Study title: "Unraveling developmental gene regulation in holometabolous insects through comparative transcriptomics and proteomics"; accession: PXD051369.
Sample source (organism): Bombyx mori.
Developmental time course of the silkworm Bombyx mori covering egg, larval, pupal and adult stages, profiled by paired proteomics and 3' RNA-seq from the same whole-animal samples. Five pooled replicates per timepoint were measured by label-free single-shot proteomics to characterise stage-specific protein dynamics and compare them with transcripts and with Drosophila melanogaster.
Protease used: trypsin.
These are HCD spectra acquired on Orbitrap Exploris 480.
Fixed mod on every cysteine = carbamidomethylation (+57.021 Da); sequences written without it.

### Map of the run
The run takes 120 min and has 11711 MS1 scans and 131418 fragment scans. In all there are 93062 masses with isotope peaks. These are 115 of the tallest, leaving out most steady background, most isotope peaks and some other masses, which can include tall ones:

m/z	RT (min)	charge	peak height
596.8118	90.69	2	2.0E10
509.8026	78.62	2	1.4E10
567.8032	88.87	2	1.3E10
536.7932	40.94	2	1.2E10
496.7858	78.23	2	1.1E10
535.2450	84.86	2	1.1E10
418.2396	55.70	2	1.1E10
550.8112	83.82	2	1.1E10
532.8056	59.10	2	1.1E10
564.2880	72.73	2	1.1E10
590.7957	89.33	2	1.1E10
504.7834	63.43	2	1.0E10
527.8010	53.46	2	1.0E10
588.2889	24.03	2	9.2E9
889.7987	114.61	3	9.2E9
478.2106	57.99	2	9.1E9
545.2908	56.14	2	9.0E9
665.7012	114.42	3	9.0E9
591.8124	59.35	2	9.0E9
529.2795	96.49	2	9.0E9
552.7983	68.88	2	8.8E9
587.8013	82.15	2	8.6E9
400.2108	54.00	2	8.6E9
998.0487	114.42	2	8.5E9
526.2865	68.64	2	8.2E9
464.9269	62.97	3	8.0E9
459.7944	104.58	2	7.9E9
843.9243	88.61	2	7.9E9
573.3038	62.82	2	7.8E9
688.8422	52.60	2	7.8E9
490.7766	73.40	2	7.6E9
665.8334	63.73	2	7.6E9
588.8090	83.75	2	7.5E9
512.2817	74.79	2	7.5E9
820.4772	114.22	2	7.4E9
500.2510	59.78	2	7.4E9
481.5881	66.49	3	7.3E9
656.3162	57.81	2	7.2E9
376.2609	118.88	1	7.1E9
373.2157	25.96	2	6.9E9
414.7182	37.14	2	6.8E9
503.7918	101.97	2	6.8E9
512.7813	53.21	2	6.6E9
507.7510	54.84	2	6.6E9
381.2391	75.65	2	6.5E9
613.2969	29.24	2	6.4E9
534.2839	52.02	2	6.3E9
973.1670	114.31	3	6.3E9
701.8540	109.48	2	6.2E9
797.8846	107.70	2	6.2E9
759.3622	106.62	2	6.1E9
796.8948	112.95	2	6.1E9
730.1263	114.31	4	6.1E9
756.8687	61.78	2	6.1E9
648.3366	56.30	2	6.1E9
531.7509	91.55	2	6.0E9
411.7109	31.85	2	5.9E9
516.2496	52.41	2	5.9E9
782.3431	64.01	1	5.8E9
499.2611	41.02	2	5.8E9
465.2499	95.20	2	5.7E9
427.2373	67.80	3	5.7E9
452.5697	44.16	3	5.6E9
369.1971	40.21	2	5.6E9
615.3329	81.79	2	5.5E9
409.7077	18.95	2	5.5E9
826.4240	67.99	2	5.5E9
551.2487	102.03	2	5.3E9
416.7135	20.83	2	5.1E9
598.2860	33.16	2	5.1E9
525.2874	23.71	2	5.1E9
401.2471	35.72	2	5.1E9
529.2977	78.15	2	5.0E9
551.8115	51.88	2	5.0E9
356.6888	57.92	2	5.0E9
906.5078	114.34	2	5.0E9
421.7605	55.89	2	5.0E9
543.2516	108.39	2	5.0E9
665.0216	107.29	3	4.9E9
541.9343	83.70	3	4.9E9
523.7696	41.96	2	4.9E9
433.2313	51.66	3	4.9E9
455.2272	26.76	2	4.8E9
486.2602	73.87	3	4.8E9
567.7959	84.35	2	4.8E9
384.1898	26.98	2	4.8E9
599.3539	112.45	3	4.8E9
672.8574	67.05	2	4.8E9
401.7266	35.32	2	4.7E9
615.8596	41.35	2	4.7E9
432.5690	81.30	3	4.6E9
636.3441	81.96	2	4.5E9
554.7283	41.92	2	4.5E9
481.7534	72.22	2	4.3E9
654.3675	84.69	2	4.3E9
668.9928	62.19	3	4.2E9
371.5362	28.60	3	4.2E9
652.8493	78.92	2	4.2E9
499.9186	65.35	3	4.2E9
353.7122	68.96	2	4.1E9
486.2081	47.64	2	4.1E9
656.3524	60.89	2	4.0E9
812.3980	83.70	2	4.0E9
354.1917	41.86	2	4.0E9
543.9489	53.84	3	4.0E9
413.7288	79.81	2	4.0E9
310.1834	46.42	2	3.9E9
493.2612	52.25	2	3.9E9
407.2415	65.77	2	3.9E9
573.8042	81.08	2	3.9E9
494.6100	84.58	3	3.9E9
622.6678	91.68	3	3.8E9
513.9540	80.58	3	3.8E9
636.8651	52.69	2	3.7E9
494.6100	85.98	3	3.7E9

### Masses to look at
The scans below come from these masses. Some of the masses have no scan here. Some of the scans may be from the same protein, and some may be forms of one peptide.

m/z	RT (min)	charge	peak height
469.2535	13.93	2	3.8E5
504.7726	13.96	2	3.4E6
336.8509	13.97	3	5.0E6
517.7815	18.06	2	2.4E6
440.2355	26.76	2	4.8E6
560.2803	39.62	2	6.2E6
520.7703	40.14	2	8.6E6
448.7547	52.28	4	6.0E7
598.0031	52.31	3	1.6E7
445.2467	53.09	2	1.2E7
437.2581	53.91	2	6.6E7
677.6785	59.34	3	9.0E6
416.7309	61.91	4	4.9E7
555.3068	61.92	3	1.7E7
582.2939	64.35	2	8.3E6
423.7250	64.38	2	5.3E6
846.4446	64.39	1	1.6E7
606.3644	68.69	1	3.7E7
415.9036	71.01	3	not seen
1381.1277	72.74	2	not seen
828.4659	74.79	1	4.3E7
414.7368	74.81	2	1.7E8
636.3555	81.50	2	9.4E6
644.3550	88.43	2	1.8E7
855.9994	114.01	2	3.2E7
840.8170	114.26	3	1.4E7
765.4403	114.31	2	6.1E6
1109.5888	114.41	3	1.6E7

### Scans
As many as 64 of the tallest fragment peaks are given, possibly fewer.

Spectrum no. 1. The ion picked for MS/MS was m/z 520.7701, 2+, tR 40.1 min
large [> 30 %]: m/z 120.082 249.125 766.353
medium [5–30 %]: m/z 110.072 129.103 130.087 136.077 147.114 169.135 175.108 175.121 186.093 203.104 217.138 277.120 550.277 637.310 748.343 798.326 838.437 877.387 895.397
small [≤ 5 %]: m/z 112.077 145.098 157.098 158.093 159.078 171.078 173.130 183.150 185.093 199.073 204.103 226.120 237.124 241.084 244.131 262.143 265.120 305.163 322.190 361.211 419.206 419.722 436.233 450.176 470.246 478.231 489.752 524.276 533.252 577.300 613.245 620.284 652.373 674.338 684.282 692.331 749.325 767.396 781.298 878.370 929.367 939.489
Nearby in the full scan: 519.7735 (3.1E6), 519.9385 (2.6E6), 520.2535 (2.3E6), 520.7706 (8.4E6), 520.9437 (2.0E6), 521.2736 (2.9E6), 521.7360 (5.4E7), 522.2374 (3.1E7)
Best candidate: TTADKYVDK [99%]
Protein: Perilipin (692833, Q2F665)
Fragment assignments: 129.10 y1-H2O, 130.09 y1-NH3, 838.44 y7, 147.11 y1, 136.08 imm(Y), 175.11 a2, 203.10 b2, 262.14 y2, 185.09 b2-H2O, 767.40 y6, 470.25 y8++, 524.28 y4, 652.37 y5, 361.21 y3, 419.72 y7++, 244.13 y2-H2O, 939.49 y8

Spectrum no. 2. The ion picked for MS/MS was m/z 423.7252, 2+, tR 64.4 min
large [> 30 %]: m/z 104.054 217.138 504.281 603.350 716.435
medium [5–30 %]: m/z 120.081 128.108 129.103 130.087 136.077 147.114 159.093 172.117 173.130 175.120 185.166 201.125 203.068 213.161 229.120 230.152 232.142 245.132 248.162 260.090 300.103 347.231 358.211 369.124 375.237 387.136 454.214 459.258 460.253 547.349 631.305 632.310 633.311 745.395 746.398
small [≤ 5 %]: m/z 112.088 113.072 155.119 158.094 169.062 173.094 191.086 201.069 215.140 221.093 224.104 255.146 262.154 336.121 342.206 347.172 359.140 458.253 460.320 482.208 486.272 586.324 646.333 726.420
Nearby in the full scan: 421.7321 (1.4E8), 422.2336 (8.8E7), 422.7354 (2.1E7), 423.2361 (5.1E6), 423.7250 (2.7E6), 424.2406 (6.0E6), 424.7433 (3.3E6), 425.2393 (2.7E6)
Best candidate: [Gln->pyro-Glu]-QGMSIVTK [99%]
Protein: Perilipin (692833, Q2F665)
Fragment assignments: 104.05 imm(M), 248.16 y2, 147.11 y1, 347.23 y3, 547.35 y5, 129.10 y1-H2O, 300.10 b3, 130.09 y1-NH3, 369.12 b4-H2O, 387.14 b4, 230.15 y2-H2O, 359.14 a4, 169.06 b2, 460.32 y4, 482.21 b5-H2O

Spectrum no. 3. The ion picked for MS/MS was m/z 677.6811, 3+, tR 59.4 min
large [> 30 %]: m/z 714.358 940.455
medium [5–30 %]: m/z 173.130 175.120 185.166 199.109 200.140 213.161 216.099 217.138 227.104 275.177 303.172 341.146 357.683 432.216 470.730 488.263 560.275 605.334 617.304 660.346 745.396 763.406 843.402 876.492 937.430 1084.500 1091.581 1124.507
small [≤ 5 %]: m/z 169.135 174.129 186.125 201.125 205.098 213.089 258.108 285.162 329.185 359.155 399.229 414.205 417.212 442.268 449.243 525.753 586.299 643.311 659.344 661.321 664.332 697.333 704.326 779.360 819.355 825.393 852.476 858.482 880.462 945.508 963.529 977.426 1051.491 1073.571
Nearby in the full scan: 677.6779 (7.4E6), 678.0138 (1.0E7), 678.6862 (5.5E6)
Best candidate: AKELYASLSQPEPENQAR [99%]
Protein: Perilipin (692833, Q2F665)
Fragment assignments: 714.36 y6, 940.46 y8, 227.10 int PE, 357.68 y6++, 199.11 int PE-CO, 763.41 b7, 488.26 y4, 175.12 y1, 1091.58 b10, 843.40 y7, 216.10 int SQ, 470.73 y8++, 303.17 b5++, 745.40 b7-H2O, 876.49 b8, 617.30 y5, 200.14 b2, 341.15 int PEN, 173.13 int SL-CO, 605.33 b5, 697.33 y6-NH3, 201.13 int SL, 442.27 b4, 945.51 b9-H2O, 963.53 b9, 329.19 b3, 1051.49 y9-NH3, 525.75 y9-H2O++, 858.48 b8-H2O, 825.39 y7-H2O, 659.34 b12++, 1073.57 b10-H2O

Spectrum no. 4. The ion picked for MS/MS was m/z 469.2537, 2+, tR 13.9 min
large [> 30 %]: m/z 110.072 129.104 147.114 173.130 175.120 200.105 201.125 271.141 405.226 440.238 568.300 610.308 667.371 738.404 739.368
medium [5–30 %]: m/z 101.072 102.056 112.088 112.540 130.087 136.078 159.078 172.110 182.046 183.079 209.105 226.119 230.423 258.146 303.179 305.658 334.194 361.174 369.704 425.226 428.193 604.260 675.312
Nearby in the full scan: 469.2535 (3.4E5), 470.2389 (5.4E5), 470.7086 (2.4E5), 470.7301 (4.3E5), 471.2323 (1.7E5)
Best candidate: AQAVQHGAR [99%]
Protein: Perilipin (692833, Q2F665)
Fragment assignments: 738.40 y7, 200.11 b2, 110.07 imm(H), 175.12 y1, 568.30 y5, 440.24 y4, 271.14 b3, 667.37 y6, 183.08 b2-NH3, 303.18 y3, 425.23 y8-NH3++, 112.09 imm(R-NH3), 101.07 imm(Q), 172.11 a2, 369.70 y7++

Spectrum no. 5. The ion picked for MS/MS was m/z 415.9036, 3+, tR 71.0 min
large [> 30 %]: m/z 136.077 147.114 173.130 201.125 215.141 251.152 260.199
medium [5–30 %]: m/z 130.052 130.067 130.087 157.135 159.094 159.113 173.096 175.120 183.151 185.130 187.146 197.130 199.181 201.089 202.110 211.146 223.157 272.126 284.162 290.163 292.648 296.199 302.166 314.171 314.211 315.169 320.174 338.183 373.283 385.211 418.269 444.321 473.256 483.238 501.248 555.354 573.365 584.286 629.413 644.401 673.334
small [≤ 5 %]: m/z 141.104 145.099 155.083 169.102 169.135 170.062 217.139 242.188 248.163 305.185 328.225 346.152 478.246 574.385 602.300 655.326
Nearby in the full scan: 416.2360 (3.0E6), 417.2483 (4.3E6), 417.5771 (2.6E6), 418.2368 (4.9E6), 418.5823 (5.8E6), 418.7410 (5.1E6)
Best candidate: HLSYTAEALLK [99%]
Protein: Perilipin (692833, Q2F665)
Fragment assignments: 173.13 int LS-CO, 201.13 int LS, 251.15 b2, 147.11 y1, 136.08 imm(Y), 260.20 y2, 201.09 int AE, 130.09 y1-NH3, 223.16 a2, 573.37 y5, 444.32 y4, 338.18 b3, 272.13 int AEA, 644.40 y6, 584.29 b5-H2O, 314.17 int EAL, 501.25 b4, 483.24 b4-H2O, 373.28 y3, 187.15 y3++, 320.17 b3-H2O, 185.13 int AL, 555.35 y5-H2O, 157.14 int AL-CO, 385.21 int AEAL, 673.33 b6, 292.65 b5-H2O++, 473.26 a4, 655.33 b6-H2O, 602.30 b5, 242.19 y2-H2O

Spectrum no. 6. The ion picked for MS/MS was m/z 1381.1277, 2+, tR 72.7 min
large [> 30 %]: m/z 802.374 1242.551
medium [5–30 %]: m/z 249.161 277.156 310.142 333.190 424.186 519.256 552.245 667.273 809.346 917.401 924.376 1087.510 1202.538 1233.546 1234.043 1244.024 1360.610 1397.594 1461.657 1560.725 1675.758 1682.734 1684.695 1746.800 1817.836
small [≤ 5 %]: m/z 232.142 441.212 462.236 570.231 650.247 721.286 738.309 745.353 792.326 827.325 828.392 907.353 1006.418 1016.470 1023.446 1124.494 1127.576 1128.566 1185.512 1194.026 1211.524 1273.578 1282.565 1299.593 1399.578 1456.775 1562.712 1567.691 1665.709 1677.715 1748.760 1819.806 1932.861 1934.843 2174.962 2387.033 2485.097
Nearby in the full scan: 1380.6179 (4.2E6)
Best candidate: YLPPDNQDAADVTSADAVDGPEGETGR with an M+1 precursor [99%]
Protein: Perilipin (692833, Q2F665)
Fragment assignments: 1242.55 y25++, 802.37 y8, 1087.51 y11, 667.27 int PPDNQD, 1234.04 y25-NH3++, 917.40 y9, 1461.66 y15, 1560.73 y16, 519.26 y5, 310.14 int PPD, 1817.84 y19, 1360.61 y14, 249.16 a2, 1675.76 y17, 277.16 b2, 333.19 y3, 552.25 int PPDNQ, 1233.55 y25-H2O++, 1202.54 y12, 1746.80 y18, 424.19 int PPDN, 2387.03 y24, 1932.86 y20, 1016.47 y10, 745.35 y7, 1273.58 y13, 232.14 y2, 2174.96 y22, 1194.03 y24++, 1282.57 b12-NH3, 1299.59 b12, 828.39 b7, 462.24 y4, 1185.51 y12-NH3

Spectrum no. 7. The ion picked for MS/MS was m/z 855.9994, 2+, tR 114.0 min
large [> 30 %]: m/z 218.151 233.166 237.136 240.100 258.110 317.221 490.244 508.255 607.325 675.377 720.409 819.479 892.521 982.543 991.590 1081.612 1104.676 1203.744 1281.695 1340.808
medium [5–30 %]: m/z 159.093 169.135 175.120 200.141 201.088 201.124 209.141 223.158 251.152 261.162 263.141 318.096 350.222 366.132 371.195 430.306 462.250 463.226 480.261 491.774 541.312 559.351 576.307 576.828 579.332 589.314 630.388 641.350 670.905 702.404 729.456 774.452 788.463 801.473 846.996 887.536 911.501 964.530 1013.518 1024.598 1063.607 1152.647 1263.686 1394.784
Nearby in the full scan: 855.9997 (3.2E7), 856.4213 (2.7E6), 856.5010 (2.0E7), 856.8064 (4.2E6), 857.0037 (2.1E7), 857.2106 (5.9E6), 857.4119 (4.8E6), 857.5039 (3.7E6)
Best candidate: EQIHVLVYVAELVAK [99%]
Protein: Perilipin (692833, Q2F665)
Fragment assignments: 1104.68 y10, 508.26 b4, 218.15 y2, 607.33 b5, 258.11 b2, 1281.70 b11, 1203.74 y11, 819.48 b7, 991.59 y9, 982.54 b8, 892.52 y8, 720.41 b6, 317.22 y3, 490.24 b4-H2O, 237.14 int HV, 1081.61 b9, 240.10 b2-H2O, 1340.81 y12, 430.31 y4, 200.14 y2-H2O, 541.31 b9++, 670.91 y12++, 576.83 b10++, 1152.65 b10, 579.33 a5, 630.39 y6, 209.14 int HV-CO, 350.22 int IHV, 847.00 prec-H2O++, 589.31 b5-H2O, 480.26 a4, 251.15 int IH, 201.09 int AE, 801.47 b7-H2O, 1263.69 b11-H2O, 729.46 y7, 702.40 b6-H2O, 371.20 b3, 491.77 b8++, 559.35 y5, 1394.78 b12, 964.53 b8-H2O, 263.14 int VY, 201.12 y2-NH3, 223.16 int IH-CO, 1063.61 b9-H2O, 641.35 b11++

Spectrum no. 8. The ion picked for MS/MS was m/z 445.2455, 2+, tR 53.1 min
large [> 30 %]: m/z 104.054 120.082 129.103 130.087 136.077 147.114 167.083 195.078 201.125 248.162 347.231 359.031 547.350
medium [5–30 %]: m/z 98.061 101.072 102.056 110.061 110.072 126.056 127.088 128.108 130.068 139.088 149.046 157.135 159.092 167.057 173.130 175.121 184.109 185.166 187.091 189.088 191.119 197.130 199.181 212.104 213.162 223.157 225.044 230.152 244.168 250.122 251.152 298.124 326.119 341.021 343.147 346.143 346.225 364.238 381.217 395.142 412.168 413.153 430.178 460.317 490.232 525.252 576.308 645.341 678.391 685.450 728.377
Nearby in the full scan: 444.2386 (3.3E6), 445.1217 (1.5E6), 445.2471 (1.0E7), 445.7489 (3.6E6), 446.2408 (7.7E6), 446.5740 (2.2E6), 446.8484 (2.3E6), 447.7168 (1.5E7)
Relative to scan 2, this peptide measures about 43.04 Da heavier. Recurring here: that scan's y1, y2, y3, y4 and y5. Shifted by that mass: that scan's b2 to 212.10, b3 to 343.15, b4 to 430.18.
Best candidate: [Delta:H(2)C(2)]-QGMSIVTK [80%] / something unlisted [20%]
Protein: Perilipin (692833, Q2F665), if the peptide is right
Fragment assignments: 248.16 y2, 195.08 b2-NH3, 547.35 y5, 129.10 y1-H2O, 147.11 y1, 347.23 y3, 130.09 y1-NH3, 104.05 imm(M), 127.09 a1, 101.07 imm(Q), 212.10 b2, 230.15 y2-H2O, 412.17 b4-H2O, 678.39 y6, 460.32 y4, 413.15 b4-NH3, 430.18 b4, 525.25 b5-H2O, 326.12 b3-NH3, 343.15 b3, 184.11 a2

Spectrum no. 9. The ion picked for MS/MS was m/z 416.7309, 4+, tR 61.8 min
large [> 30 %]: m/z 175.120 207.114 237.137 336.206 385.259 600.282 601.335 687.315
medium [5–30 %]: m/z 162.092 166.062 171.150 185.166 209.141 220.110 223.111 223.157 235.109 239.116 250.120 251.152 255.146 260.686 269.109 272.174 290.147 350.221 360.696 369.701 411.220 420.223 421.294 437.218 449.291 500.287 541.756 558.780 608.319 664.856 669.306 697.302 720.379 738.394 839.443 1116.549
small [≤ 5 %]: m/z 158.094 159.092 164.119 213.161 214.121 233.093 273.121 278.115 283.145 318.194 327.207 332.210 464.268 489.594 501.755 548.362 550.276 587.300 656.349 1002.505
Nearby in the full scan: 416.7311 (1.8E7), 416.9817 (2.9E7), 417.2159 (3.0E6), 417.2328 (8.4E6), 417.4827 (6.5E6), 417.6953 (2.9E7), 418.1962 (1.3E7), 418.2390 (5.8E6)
Best candidate: VVHLVNYTHTDLPR [90%] / VHVLVNYTHTDLPR [5%]
The peaks leave doubt about the order of one residue pair.
Protein: Perilipin (692833, Q2F665)
Fragment assignments for the first candidate: 336.21 b3, 175.12 y1, 601.34 y5, 237.14 int VH, 385.26 y3, 738.39 y6, 272.17 y2, 449.29 b4, 500.29 y4, 839.44 y7, 369.70 y6++, 350.22 int VHL, 360.70 y6-H2O++, 251.15 int HL, 255.15 y2-NH3, 223.16 int HL-CO, 250.12 int NY-CO, 239.12 int TH, 185.17 int LV-CO, 209.14 int VH-CO, 421.29 a4, 171.15 a2, 411.22 y7-H2O++, 558.78 y9++, 420.22 y7++, 1116.55 y9, 608.32 y10++, 720.38 y6-H2O, 664.86 y11++, 318.19 b3-H2O, 548.36 b5, 656.35 y11-NH3++, 501.76 y8++, 278.12 int NY, 213.16 int LV, 327.21 int LVN, 464.27 int HLVN, 158.09 y1-NH3, 214.12 int VN, 1002.51 y8

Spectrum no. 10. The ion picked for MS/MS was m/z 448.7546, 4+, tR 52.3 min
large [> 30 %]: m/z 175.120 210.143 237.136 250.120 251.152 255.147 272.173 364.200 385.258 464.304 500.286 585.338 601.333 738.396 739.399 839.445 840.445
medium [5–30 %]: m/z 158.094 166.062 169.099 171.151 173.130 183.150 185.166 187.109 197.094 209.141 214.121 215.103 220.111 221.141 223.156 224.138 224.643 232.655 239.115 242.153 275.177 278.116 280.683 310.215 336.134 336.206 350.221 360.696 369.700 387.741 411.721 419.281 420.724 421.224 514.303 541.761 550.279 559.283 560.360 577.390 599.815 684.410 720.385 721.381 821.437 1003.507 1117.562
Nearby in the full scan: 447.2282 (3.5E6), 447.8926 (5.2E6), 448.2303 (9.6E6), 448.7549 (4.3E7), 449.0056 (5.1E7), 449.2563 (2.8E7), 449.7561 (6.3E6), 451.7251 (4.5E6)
Compared with scan 9, this peptide measures about 128.09 Da heavier. The peaks in common include scan 9's y1, y2, y3, y4, y5, y6, y6++ and y7. Moved by the same mass: scan 9's b3 to 464.30 (b4 here), b4 to 577.39 (b5 here).
Best candidate: KVVHLVNYTHTDLPR [99%]
Protein: Perilipin (692833, Q2F665)
Fragment assignments: 385.26 y3, 601.33 y5, 464.30 b4, 272.17 y2, 237.14 int VH, 255.15 y2-NH3, 175.12 y1, 738.40 y6, 500.29 y4, 250.12 int NY-CO, 251.15 int HL, 839.45 y7, 336.21 int VVH, 223.16 int HL-CO, 214.12 int VN, 224.14 b4-NH3++, 209.14 int VH-CO, 239.12 int TH, 278.12 int NY, 350.22 int VHL, 360.70 y6-H2O++, 369.70 y6++, 310.22 b3-NH3, 232.66 b4++, 720.39 y6-H2O, 280.68 b5-NH3++, 560.36 b5-NH3, 821.44 y7-H2O, 577.39 b5, 158.09 y1-NH3

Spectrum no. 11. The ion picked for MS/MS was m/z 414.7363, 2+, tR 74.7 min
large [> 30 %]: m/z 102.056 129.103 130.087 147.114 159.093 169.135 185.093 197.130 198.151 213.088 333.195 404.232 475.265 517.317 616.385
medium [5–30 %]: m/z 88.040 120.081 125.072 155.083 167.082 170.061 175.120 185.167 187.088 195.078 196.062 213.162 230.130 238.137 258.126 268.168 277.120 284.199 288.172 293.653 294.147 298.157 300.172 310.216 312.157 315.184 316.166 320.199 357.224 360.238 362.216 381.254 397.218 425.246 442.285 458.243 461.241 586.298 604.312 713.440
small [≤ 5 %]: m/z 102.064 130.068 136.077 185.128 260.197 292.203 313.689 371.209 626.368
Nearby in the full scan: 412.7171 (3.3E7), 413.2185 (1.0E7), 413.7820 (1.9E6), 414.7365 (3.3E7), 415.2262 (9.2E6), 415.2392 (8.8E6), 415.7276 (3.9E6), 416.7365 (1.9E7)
Best candidate: DPVLAWK [99%]
Protein: Perilipin (692833, Q2F665)
Fragment assignments: 185.09 a2, 517.32 y4, 333.20 y2, 159.09 imm(W), 404.23 y3, 147.11 y1, 213.09 b2, 616.39 y5, 169.14 int PV-CO, 129.10 y1-H2O, 130.09 y1-NH3, 197.13 int PV, 312.16 b3, 357.22 y6++, 88.04 a1, 284.20 int VLA, 258.13 int AW, 316.17 y2-NH3, 213.16 int VL, 230.13 int AW-CO, 185.17 int VL-CO, 381.25 int PVLA, 294.15 b3-H2O, 315.18 y2-H2O, 310.22 int PVL, 713.44 y6, 195.08 b2-H2O, 425.25 b4, 185.13 int LA, 371.21 int LAW

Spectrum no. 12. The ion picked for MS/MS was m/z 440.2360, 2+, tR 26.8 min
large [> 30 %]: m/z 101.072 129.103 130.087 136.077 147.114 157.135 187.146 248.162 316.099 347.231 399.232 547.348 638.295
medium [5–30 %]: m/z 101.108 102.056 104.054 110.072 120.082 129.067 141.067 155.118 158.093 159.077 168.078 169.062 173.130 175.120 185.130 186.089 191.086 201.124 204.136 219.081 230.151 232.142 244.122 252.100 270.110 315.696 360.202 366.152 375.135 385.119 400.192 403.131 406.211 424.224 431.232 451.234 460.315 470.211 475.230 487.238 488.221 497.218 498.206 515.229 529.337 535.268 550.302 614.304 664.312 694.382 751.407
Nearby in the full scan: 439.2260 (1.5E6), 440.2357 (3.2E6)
Against scan 2, this peptide measures about 33.02 Da heavier. Recurring here: that scan's y1, y2, y3, y4 and y5.
Best candidate: QGM[Oxidation]SIVTK [99%]
Protein: Perilipin (692833, Q2F665)
Fragment assignments: 248.16 y2, 129.10 y1-H2O, 147.11 y1, 347.23 y3, 130.09 y1-NH3, 316.10 b3-NH3, 547.35 y5, 101.07 a1, 431.23 prec-H2O++, 515.23 b5-H2O, 529.34 y5-H2O, 230.15 y2-H2O, 169.06 b2-NH3, 614.30 b6-H2O, 403.13 b4-NH3, 201.12 int SI, 460.32 y4, 751.41 y7, 173.13 int SI-CO, 158.09 a2, 104.05 imm(M), 168.08 b2-H2O, 186.09 b2, 101.11 imm(K), 694.38 y6

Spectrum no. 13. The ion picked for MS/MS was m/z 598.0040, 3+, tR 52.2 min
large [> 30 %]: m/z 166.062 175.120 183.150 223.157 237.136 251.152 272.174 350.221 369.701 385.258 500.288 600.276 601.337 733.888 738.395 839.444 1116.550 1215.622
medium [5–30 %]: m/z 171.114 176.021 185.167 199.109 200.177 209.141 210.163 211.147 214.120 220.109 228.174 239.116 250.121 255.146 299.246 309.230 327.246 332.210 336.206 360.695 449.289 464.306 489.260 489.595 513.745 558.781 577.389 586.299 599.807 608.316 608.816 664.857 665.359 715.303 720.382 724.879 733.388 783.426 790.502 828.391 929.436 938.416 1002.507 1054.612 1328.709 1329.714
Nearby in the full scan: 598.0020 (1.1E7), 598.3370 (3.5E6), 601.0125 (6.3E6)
The same neutral mass as scan 10, in a different charge state and at about the same time. The peaks in common include scan 10's y1, y2, y3, y4, y5, y6, y6++ and y7.
Best candidate: KVVHLVNYTHTDLPR [99%]
Protein: Perilipin (692833, Q2F665)
Fragment assignments: 601.34 y5, 385.26 y3, 738.40 y6, 237.14 int VH, 251.15 int HL, 350.22 int VHL, 1215.62 y10, 175.12 y1, 1116.55 y9, 839.44 y7, 223.16 int HL-CO, 369.70 y6++, 500.29 y4, 733.89 y12++ isotope, 272.17 y2, 733.39 y12++, 1002.51 y8, 336.21 int VVH, 255.15 y2-NH3, 1329.71 y11 isotope, 1328.71 y11, 665.36 y11++ isotope, 360.70 y6-H2O++, 464.31 b4, 608.82 y10++ isotope, 664.86 y11++, 608.32 y10++, 489.60 y12+++ isotope, 327.25 b3, 449.29 int VVHL, 558.78 y9++, 209.14 int VH-CO, 211.15 b2-NH3, 309.23 b3-H2O, 239.12 int TH, 489.26 y12+++, 210.16 b2-H2O, 790.50 b7, 1054.61 b9, 577.39 b5, 228.17 b2, 720.38 y6-H2O, 724.88 y12-NH3++, 599.81 y10-NH3++, 200.18 a2, 299.25 a3, 214.12 int VN

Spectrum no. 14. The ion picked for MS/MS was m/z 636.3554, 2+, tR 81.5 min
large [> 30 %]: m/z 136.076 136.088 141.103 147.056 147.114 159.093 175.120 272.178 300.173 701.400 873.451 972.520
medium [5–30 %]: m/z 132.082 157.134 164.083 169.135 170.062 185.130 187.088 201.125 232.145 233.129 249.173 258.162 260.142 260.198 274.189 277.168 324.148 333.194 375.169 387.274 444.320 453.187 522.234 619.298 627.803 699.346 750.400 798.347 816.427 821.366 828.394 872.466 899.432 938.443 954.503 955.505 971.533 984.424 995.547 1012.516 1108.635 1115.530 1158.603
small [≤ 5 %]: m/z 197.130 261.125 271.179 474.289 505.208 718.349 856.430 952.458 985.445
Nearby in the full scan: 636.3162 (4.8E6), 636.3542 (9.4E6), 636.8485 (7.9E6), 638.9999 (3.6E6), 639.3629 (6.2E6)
Against scan 5, the neutral mass is about 26.01 Da heavier. The peaks in common include scan 5's y1, y2 and y4. Moved by the same mass: that scan's b6 to 699.35.
Best candidate: [Delta:H(2)C(2)]-HLSYTAEALLK [55%] / something unlisted [45%]
Protein: Perilipin (692833, Q2F665), if the peptide is right
Fragment assignments: 136.09 a1, 147.11 y1, 136.08 imm(Y), 277.17 b2, 249.17 a2, 995.55 y9, 899.43 b8, 1108.64 y10, 260.20 y2, 828.39 b7, 1012.52 b9, 164.08 b1, 444.32 y4, 699.35 b6

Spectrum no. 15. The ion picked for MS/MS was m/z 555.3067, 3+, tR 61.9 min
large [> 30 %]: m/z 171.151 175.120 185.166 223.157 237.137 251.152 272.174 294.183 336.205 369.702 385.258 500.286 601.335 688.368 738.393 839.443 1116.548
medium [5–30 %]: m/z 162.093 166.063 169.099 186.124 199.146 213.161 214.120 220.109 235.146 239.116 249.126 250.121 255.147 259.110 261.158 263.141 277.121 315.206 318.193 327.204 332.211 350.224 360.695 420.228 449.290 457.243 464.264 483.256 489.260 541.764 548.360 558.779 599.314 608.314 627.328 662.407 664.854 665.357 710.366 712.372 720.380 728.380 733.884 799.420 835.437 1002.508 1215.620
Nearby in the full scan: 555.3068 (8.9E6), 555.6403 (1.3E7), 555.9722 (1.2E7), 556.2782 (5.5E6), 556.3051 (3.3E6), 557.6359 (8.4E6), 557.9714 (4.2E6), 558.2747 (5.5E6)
The same neutral mass as scan 9, in a different charge state and at about the same time. Shared peaks include that scan's y6++, y7, y7++, y8, y9, y9++, y10++ and y11++.
Best candidate: VVHLVNYTHTDLPR [99%]
Protein: Perilipin (692833, Q2F665)
Fragment assignments: 171.15 a2, 601.34 y5, 385.26 y3, 251.15 int HL, 223.16 int HL-CO, 738.39 y6, 336.21 b3, 839.44 y7, 500.29 y4, 1116.55 y9, 272.17 y2, 237.14 int VH, 185.17 int LV-CO, 369.70 y6++, 175.12 y1, 1215.62 y10, 350.22 int VHL, 214.12 int VN, 255.15 y2-NH3, 1002.51 y8, 608.31 y10++, 464.26 int HLVN, 449.29 b4, 360.70 y6-H2O++, 327.20 int LVN, 199.15 b2, 489.26 y12+++, 665.36 y11++ isotope, 213.16 int LV, 558.78 y9++, 664.85 y11++, 186.12 int VN-CO, 483.26 y4-NH3, 318.19 b3-H2O, 599.31 y10-H2O++, 239.12 int TH, 720.38 y6-H2O, 420.23 y7++, 548.36 b5, 662.41 b6

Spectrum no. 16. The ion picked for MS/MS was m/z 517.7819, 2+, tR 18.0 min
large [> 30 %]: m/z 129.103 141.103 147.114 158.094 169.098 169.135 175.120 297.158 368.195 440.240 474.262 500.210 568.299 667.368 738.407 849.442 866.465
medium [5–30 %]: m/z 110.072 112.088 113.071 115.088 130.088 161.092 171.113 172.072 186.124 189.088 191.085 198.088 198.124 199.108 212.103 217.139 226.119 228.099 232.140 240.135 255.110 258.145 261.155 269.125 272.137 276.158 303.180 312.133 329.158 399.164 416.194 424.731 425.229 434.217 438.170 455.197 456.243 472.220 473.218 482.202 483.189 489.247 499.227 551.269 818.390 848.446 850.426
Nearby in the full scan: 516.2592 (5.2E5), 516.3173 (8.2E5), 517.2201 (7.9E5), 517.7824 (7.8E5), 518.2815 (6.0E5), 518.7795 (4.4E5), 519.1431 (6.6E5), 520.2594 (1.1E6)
Against scan 4, this peptide measures about 97.06 Da heavier. Shared peaks include scan 4's y1, y3, y4, y5, y6 and y7. Moved by the same mass: that scan's b2 to 297.16 (b3 here), b3 to 368.20 (b4 here).
Best candidate: [Delta:H(2)C(2)]-AAQAVQHGAR [85%] / something unlisted [15%]
Protein: Perilipin (692833, Q2F665)
Fragment assignments: 141.10 a2, 738.41 y7, 297.16 b3, 866.47 y8, 169.10 b2, 667.37 y6, 175.12 y1, 568.30 y5, 368.20 b4, 158.09 y1-NH3, 849.44 y8-NH3, 440.24 y4, 303.18 y3, 110.07 imm(H), 112.09 imm(R-NH3), 551.27 y5-NH3, 171.11 int AV

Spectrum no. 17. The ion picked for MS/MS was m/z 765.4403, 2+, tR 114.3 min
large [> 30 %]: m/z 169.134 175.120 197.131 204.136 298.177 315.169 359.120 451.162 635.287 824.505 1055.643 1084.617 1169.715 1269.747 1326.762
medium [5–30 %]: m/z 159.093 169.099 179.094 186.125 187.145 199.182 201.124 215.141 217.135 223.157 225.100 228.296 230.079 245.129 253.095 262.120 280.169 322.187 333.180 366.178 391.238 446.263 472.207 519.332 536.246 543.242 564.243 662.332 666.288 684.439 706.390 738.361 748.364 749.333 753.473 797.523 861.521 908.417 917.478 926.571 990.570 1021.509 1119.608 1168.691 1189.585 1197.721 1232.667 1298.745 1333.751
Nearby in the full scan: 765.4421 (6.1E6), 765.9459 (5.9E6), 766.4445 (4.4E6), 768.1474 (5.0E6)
Best candidate: PVTLEELM[Oxidation]VLLTR [99%]
Protein: Perilipin (692833, Q2F665)
Fragment assignments: 169.13 a2, 1269.75 y11-CH4SO, 197.13 b2, 298.18 b3, 175.12 y1, 1333.75 y11, 926.57 y8-CH4SO, 280.17 b3-H2O, 1119.61 y9, 797.52 y7-CH4SO, 990.57 y8, 861.52 y7, 684.44 y6-CH4SO

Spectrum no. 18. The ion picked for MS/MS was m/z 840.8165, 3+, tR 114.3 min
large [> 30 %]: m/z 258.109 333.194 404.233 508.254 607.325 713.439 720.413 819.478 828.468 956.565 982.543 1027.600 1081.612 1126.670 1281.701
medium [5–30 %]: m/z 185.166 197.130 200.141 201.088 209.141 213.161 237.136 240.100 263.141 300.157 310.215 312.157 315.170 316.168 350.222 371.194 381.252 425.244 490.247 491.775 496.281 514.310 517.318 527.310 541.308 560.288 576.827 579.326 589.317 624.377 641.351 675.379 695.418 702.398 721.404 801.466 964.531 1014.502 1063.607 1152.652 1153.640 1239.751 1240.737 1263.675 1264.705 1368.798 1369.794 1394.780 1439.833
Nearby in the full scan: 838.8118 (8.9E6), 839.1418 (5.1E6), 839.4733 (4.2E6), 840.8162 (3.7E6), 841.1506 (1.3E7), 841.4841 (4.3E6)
Relative to scan 7, this peptide measures about 809.44 Da heavier. Recurring here: scan 7's b8++, b9, b9++, b10, b10++, b11, b11++ and b12. Moved by the same mass: that scan's y2 to 1027.60 (y9 here), y3 to 1126.67 (y10 here), y4 to 1239.75 (y11 here), y5 to 1368.80 (y12 here), y6 to 1439.83 (y13 here).
Best candidate: EQIHVLVYVAELVAKDPVLAWK [99%]
Protein: Perilipin (692833, Q2F665)
Fragment assignments: 713.44 y6, 1027.60 y9, 333.19 y2, 982.54 b8, 819.48 b7, 258.11 b2, 828.47 y7, 1281.70 b11, 1126.67 y10, 607.33 b5, 956.57 y8, 508.25 b4, 720.41 b6, 1081.61 b9, 404.23 y3, 517.32 y4, 201.09 int AE, 240.10 b2-H2O, 541.31 b9++, 1152.65 b10, 801.47 b7-H2O, 300.16 int VAE, 491.78 b8++, 237.14 int HV, 490.25 b4-H2O, 213.16 int VL, 1239.75 y11, 381.25 int PVLA, 350.22 int IHV, 641.35 b11++, 589.32 b5-H2O, 1439.83 y13, 576.83 b10++, 263.14 int VY, 197.13 int PV, 316.17 y2-NH3, 200.14 int AK, 1394.78 b12, 425.24 int DPVL, 964.53 b8-H2O, 1263.68 b11-H2O, 209.14 int HV-CO, 1063.61 b9-H2O, 1369.79 y12 isotope, 1368.80 y12, 579.33 a5, 702.40 b6-H2O, 310.22 int PVL, 315.17 int AKD, 312.16 int DPV, 371.19 b3, 185.17 int VL-CO

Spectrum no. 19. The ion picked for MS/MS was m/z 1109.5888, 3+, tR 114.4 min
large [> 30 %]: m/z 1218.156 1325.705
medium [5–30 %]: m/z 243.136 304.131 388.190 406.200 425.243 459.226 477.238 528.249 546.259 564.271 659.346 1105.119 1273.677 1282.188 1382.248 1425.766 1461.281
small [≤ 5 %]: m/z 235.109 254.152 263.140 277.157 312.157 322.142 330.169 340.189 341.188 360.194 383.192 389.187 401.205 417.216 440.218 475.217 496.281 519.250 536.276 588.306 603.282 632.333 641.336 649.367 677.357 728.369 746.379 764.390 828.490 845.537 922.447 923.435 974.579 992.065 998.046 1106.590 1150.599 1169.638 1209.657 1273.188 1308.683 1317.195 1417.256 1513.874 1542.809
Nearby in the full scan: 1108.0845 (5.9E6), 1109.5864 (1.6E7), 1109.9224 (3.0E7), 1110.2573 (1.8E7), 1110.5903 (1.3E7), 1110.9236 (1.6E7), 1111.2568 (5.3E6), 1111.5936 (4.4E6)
Best candidate: ELYASLSQPEPENQARPVTLEELMVLLTR [90%]
Protein: Perilipin (692833, Q2F665)
Fragment assignments: 1218.16 y21++, 1325.71 y23++, 1105.12 y19++, 1425.77 y25++, 243.14 b2, 388.19 b3-H2O, 406.20 b3, 1273.68 y22-NH3++, 1382.25 y24++, 1282.19 y22++, 546.26 b5-H2O, 1461.28 y26++, 659.35 b6-H2O, 304.13 int YAS-H2O, 459.23 b4-H2O, 564.27 b5, 477.24 b4, 1513.87 y13, 1209.66 y21-NH3++, 1317.20 y23-NH3++, 992.07 y17++, 235.11 int YA, 322.14 int YAS, 746.38 b7-H2O, 677.36 b6, 1169.64 y20++, 1417.26 y25-NH3++, 764.39 b7, 1542.81 y27++, 277.16 int LY, 1273.19 y22-H2O++, 845.54 y7, 974.58 y8, 536.28 a5

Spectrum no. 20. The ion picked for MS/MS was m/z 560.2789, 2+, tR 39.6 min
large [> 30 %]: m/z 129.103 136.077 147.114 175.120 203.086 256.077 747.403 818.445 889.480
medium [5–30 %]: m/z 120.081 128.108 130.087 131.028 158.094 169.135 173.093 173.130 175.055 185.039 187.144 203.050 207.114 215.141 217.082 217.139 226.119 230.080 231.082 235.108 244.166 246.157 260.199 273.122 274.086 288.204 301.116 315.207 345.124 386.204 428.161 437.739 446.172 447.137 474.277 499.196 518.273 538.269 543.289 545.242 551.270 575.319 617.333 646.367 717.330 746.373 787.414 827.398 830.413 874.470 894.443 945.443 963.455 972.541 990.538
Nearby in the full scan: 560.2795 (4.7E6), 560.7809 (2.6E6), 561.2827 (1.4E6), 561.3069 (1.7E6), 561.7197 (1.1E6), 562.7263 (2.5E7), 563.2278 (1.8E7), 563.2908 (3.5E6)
Best candidate: M[Oxidation]T[Dehydrated]AATATALDR [90%]
Protein: Perilipin (692833, Q2F665)
Fragment assignments: 175.12 y1, 889.48 y9, 747.40 y7, 203.09 a2, 818.45 y8, 945.44 b10, 231.08 b2, 575.32 y5, 717.33 b8, 273.12 y2-NH3, 158.09 y1-NH3, 551.27 prec-H2O++, 830.41 b9, 226.12 int T[Dehydrated]AA, 386.20 y3-NH3, 545.24 b6

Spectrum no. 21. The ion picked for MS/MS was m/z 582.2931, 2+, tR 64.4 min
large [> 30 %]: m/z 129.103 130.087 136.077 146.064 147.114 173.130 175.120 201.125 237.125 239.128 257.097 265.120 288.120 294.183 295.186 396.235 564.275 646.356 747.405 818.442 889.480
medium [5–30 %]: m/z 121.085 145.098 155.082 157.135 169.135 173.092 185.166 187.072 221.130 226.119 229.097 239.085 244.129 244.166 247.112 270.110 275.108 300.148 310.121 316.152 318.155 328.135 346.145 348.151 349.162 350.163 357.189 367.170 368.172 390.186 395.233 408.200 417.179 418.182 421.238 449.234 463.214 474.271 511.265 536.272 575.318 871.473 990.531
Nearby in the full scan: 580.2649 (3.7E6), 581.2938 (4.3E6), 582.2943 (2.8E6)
Against scan 20, the neutral mass is about 44.03 Da heavier. Recurring here: that scan's y1, y5, y7, y8 and y9. Shifted by that mass: scan 20's b2 to 275.11.
Best candidate: [Acetyl]-MTAATATALDR [85%] / something unlisted [15%]
Protein: Perilipin (692833, Q2F665)
Fragment assignments: 146.06 a1, 889.48 y9, 747.41 y7, 175.12 y1, 818.44 y8, 257.10 b2-H2O, 646.36 y6, 990.53 y10, 575.32 y5, 247.11 a2, 328.14 b3-H2O, 275.11 b2, 346.15 b3, 417.18 b4, 474.27 y4, 226.12 int TAA-H2O, 871.47 y9-H2O, 244.13 int TAA

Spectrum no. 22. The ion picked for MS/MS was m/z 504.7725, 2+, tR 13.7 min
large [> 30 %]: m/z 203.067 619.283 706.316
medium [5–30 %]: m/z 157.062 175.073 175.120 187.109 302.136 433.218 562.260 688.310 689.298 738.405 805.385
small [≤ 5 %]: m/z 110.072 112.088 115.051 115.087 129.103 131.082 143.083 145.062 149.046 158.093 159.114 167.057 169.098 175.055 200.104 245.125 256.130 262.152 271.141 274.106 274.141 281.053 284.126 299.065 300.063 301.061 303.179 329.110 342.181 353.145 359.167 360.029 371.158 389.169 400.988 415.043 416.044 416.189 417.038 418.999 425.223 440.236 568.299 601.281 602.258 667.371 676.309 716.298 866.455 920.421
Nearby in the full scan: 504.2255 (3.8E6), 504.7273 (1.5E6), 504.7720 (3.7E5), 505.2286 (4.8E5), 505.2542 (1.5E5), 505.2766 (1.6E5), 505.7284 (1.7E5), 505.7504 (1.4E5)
Relative to scan 16, the neutral mass is about 26.02 Da lighter. Shared peaks include scan 16's y1, y3, y4, y5, y6, y7 and y8. Moved by the same mass: scan 16's b2 to 143.08, b3 to 271.14, b4 to 342.18.
Best candidate: AAQAVQHGAR [90%]
Protein: Perilipin (692833, Q2F665)
Fragment assignments: 175.12 y1, 738.41 y7, 667.37 y6, 568.30 y5, 271.14 b3, 440.24 y4, 425.22 y8-NH3++, 115.09 a2, 158.09 y1-NH3, 110.07 imm(H), 112.09 imm(R-NH3), 342.18 b4, 303.18 y3, 143.08 b2, 866.46 y8
Probable second peptide in the scan: SDVSGEGNSR [z=2] - 203.07 b2, 262.15 y2, 302.14 b3, 389.17 b4, 433.22 y4, 562.26 y5, 619.28 y6, 706.32 y7, 805.39 y8

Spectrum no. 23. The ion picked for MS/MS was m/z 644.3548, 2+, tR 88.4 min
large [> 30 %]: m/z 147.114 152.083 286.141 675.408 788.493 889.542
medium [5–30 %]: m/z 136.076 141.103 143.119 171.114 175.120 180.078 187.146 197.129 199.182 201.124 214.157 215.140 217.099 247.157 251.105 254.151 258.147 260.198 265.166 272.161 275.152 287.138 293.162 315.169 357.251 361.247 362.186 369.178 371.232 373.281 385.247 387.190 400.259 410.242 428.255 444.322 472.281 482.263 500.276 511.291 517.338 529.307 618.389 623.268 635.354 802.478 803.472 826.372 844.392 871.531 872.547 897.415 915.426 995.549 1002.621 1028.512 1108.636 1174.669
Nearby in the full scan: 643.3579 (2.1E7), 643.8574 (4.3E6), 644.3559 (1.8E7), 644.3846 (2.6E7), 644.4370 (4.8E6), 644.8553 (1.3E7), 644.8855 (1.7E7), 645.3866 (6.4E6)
Against scan 5, this peptide measures about 42.01 Da heavier. Recurring here: that scan's y1, y2, y3 and y4. Shifted by that mass: that scan's b2 to 293.16.
Best candidate: [Acetyl]-HLSYTAEALLK [85%] / something unlisted [15%]
Protein: Perilipin (692833, Q2F665)
Fragment assignments: 152.08 a1, 147.11 y1, 260.20 y2, 995.55 y9, 293.16 b2, 915.43 b8, 844.39 b7, 136.08 imm(Y), 265.17 a2, 275.15 b2-H2O, 180.08 b1, 1028.51 b9, 373.28 y3, 444.32 y4, 1108.64 y10, 897.42 b8-H2O, 635.35 prec-H2O++, 362.19 b3-H2O, 826.37 b7-H2O

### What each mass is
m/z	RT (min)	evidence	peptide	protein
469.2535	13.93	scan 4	AQAVQHGAR	Perilipin (Q2F665)
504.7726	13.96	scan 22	AAQAVQHGAR	Perilipin (Q2F665)
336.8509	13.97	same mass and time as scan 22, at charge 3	AAQAVQHGAR	Perilipin (Q2F665)
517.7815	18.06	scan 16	[Delta:H(2)C(2)]-AAQAVQHGAR	Perilipin (Q2F665)
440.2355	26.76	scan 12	QGM[Oxidation]SIVTK	Perilipin (Q2F665)
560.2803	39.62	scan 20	M[Oxidation]T[Dehydrated]AATATALDR	Perilipin (Q2F665)
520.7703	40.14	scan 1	TTADKYVDK	Perilipin (Q2F665)
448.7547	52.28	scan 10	KVVHLVNYTHTDLPR	Perilipin (Q2F665)
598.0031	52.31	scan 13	KVVHLVNYTHTDLPR	Perilipin (Q2F665)
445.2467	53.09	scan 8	[Delta:H(2)C(2)]-QGMSIVTK (uncertain)	Perilipin (Q2F665), if the peptide is right
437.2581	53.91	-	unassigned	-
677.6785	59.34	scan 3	AKELYASLSQPEPENQAR	Perilipin (Q2F665)
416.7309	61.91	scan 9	VVHLVNYTHTDLPR	Perilipin (Q2F665)
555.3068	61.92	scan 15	VVHLVNYTHTDLPR	Perilipin (Q2F665)
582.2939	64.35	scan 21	[Acetyl]-MTAATATALDR	Perilipin (Q2F665)
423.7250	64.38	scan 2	[Gln->pyro-Glu]-QGMSIVTK	Perilipin (Q2F665)
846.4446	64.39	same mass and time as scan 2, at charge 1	[Gln->pyro-Glu]-QGMSIVTK	Perilipin (Q2F665)
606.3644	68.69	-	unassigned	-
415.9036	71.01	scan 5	HLSYTAEALLK	Perilipin (Q2F665)
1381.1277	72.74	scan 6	YLPPDNQDAADVTSADAVDGPEGETGR with an M+1 precursor	Perilipin (Q2F665)
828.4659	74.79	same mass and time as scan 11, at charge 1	DPVLAWK	Perilipin (Q2F665)
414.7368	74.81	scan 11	DPVLAWK	Perilipin (Q2F665)
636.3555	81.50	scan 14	[Delta:H(2)C(2)]-HLSYTAEALLK (uncertain)	Perilipin (Q2F665), if the peptide is right
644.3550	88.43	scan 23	[Acetyl]-HLSYTAEALLK	Perilipin (Q2F665)
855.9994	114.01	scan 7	EQIHVLVYVAELVAK	Perilipin (Q2F665)
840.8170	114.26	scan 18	EQIHVLVYVAELVAKDPVLAWK	Perilipin (Q2F665)
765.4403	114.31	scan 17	PVTLEELM[Oxidation]VLLTR	Perilipin (Q2F665)
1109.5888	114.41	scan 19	ELYASLSQPEPENQARPVTLEELMVLLTR	Perilipin (Q2F665)

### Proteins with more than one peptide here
- Scans 1, 2, 3, 4, 5, 6, 7, 9, 10, 11, 12, 13, 15, 16, 17, 18, 19, 20, 21, 22 and 23: 15 peptides of Perilipin (692833, Q2F665). These scans cover residues 129-139, 142-177, 180-189, 211-232, 234-264, 269-283 and 287-305 of its 373 residues. Scans 8 and 14 may belong here too.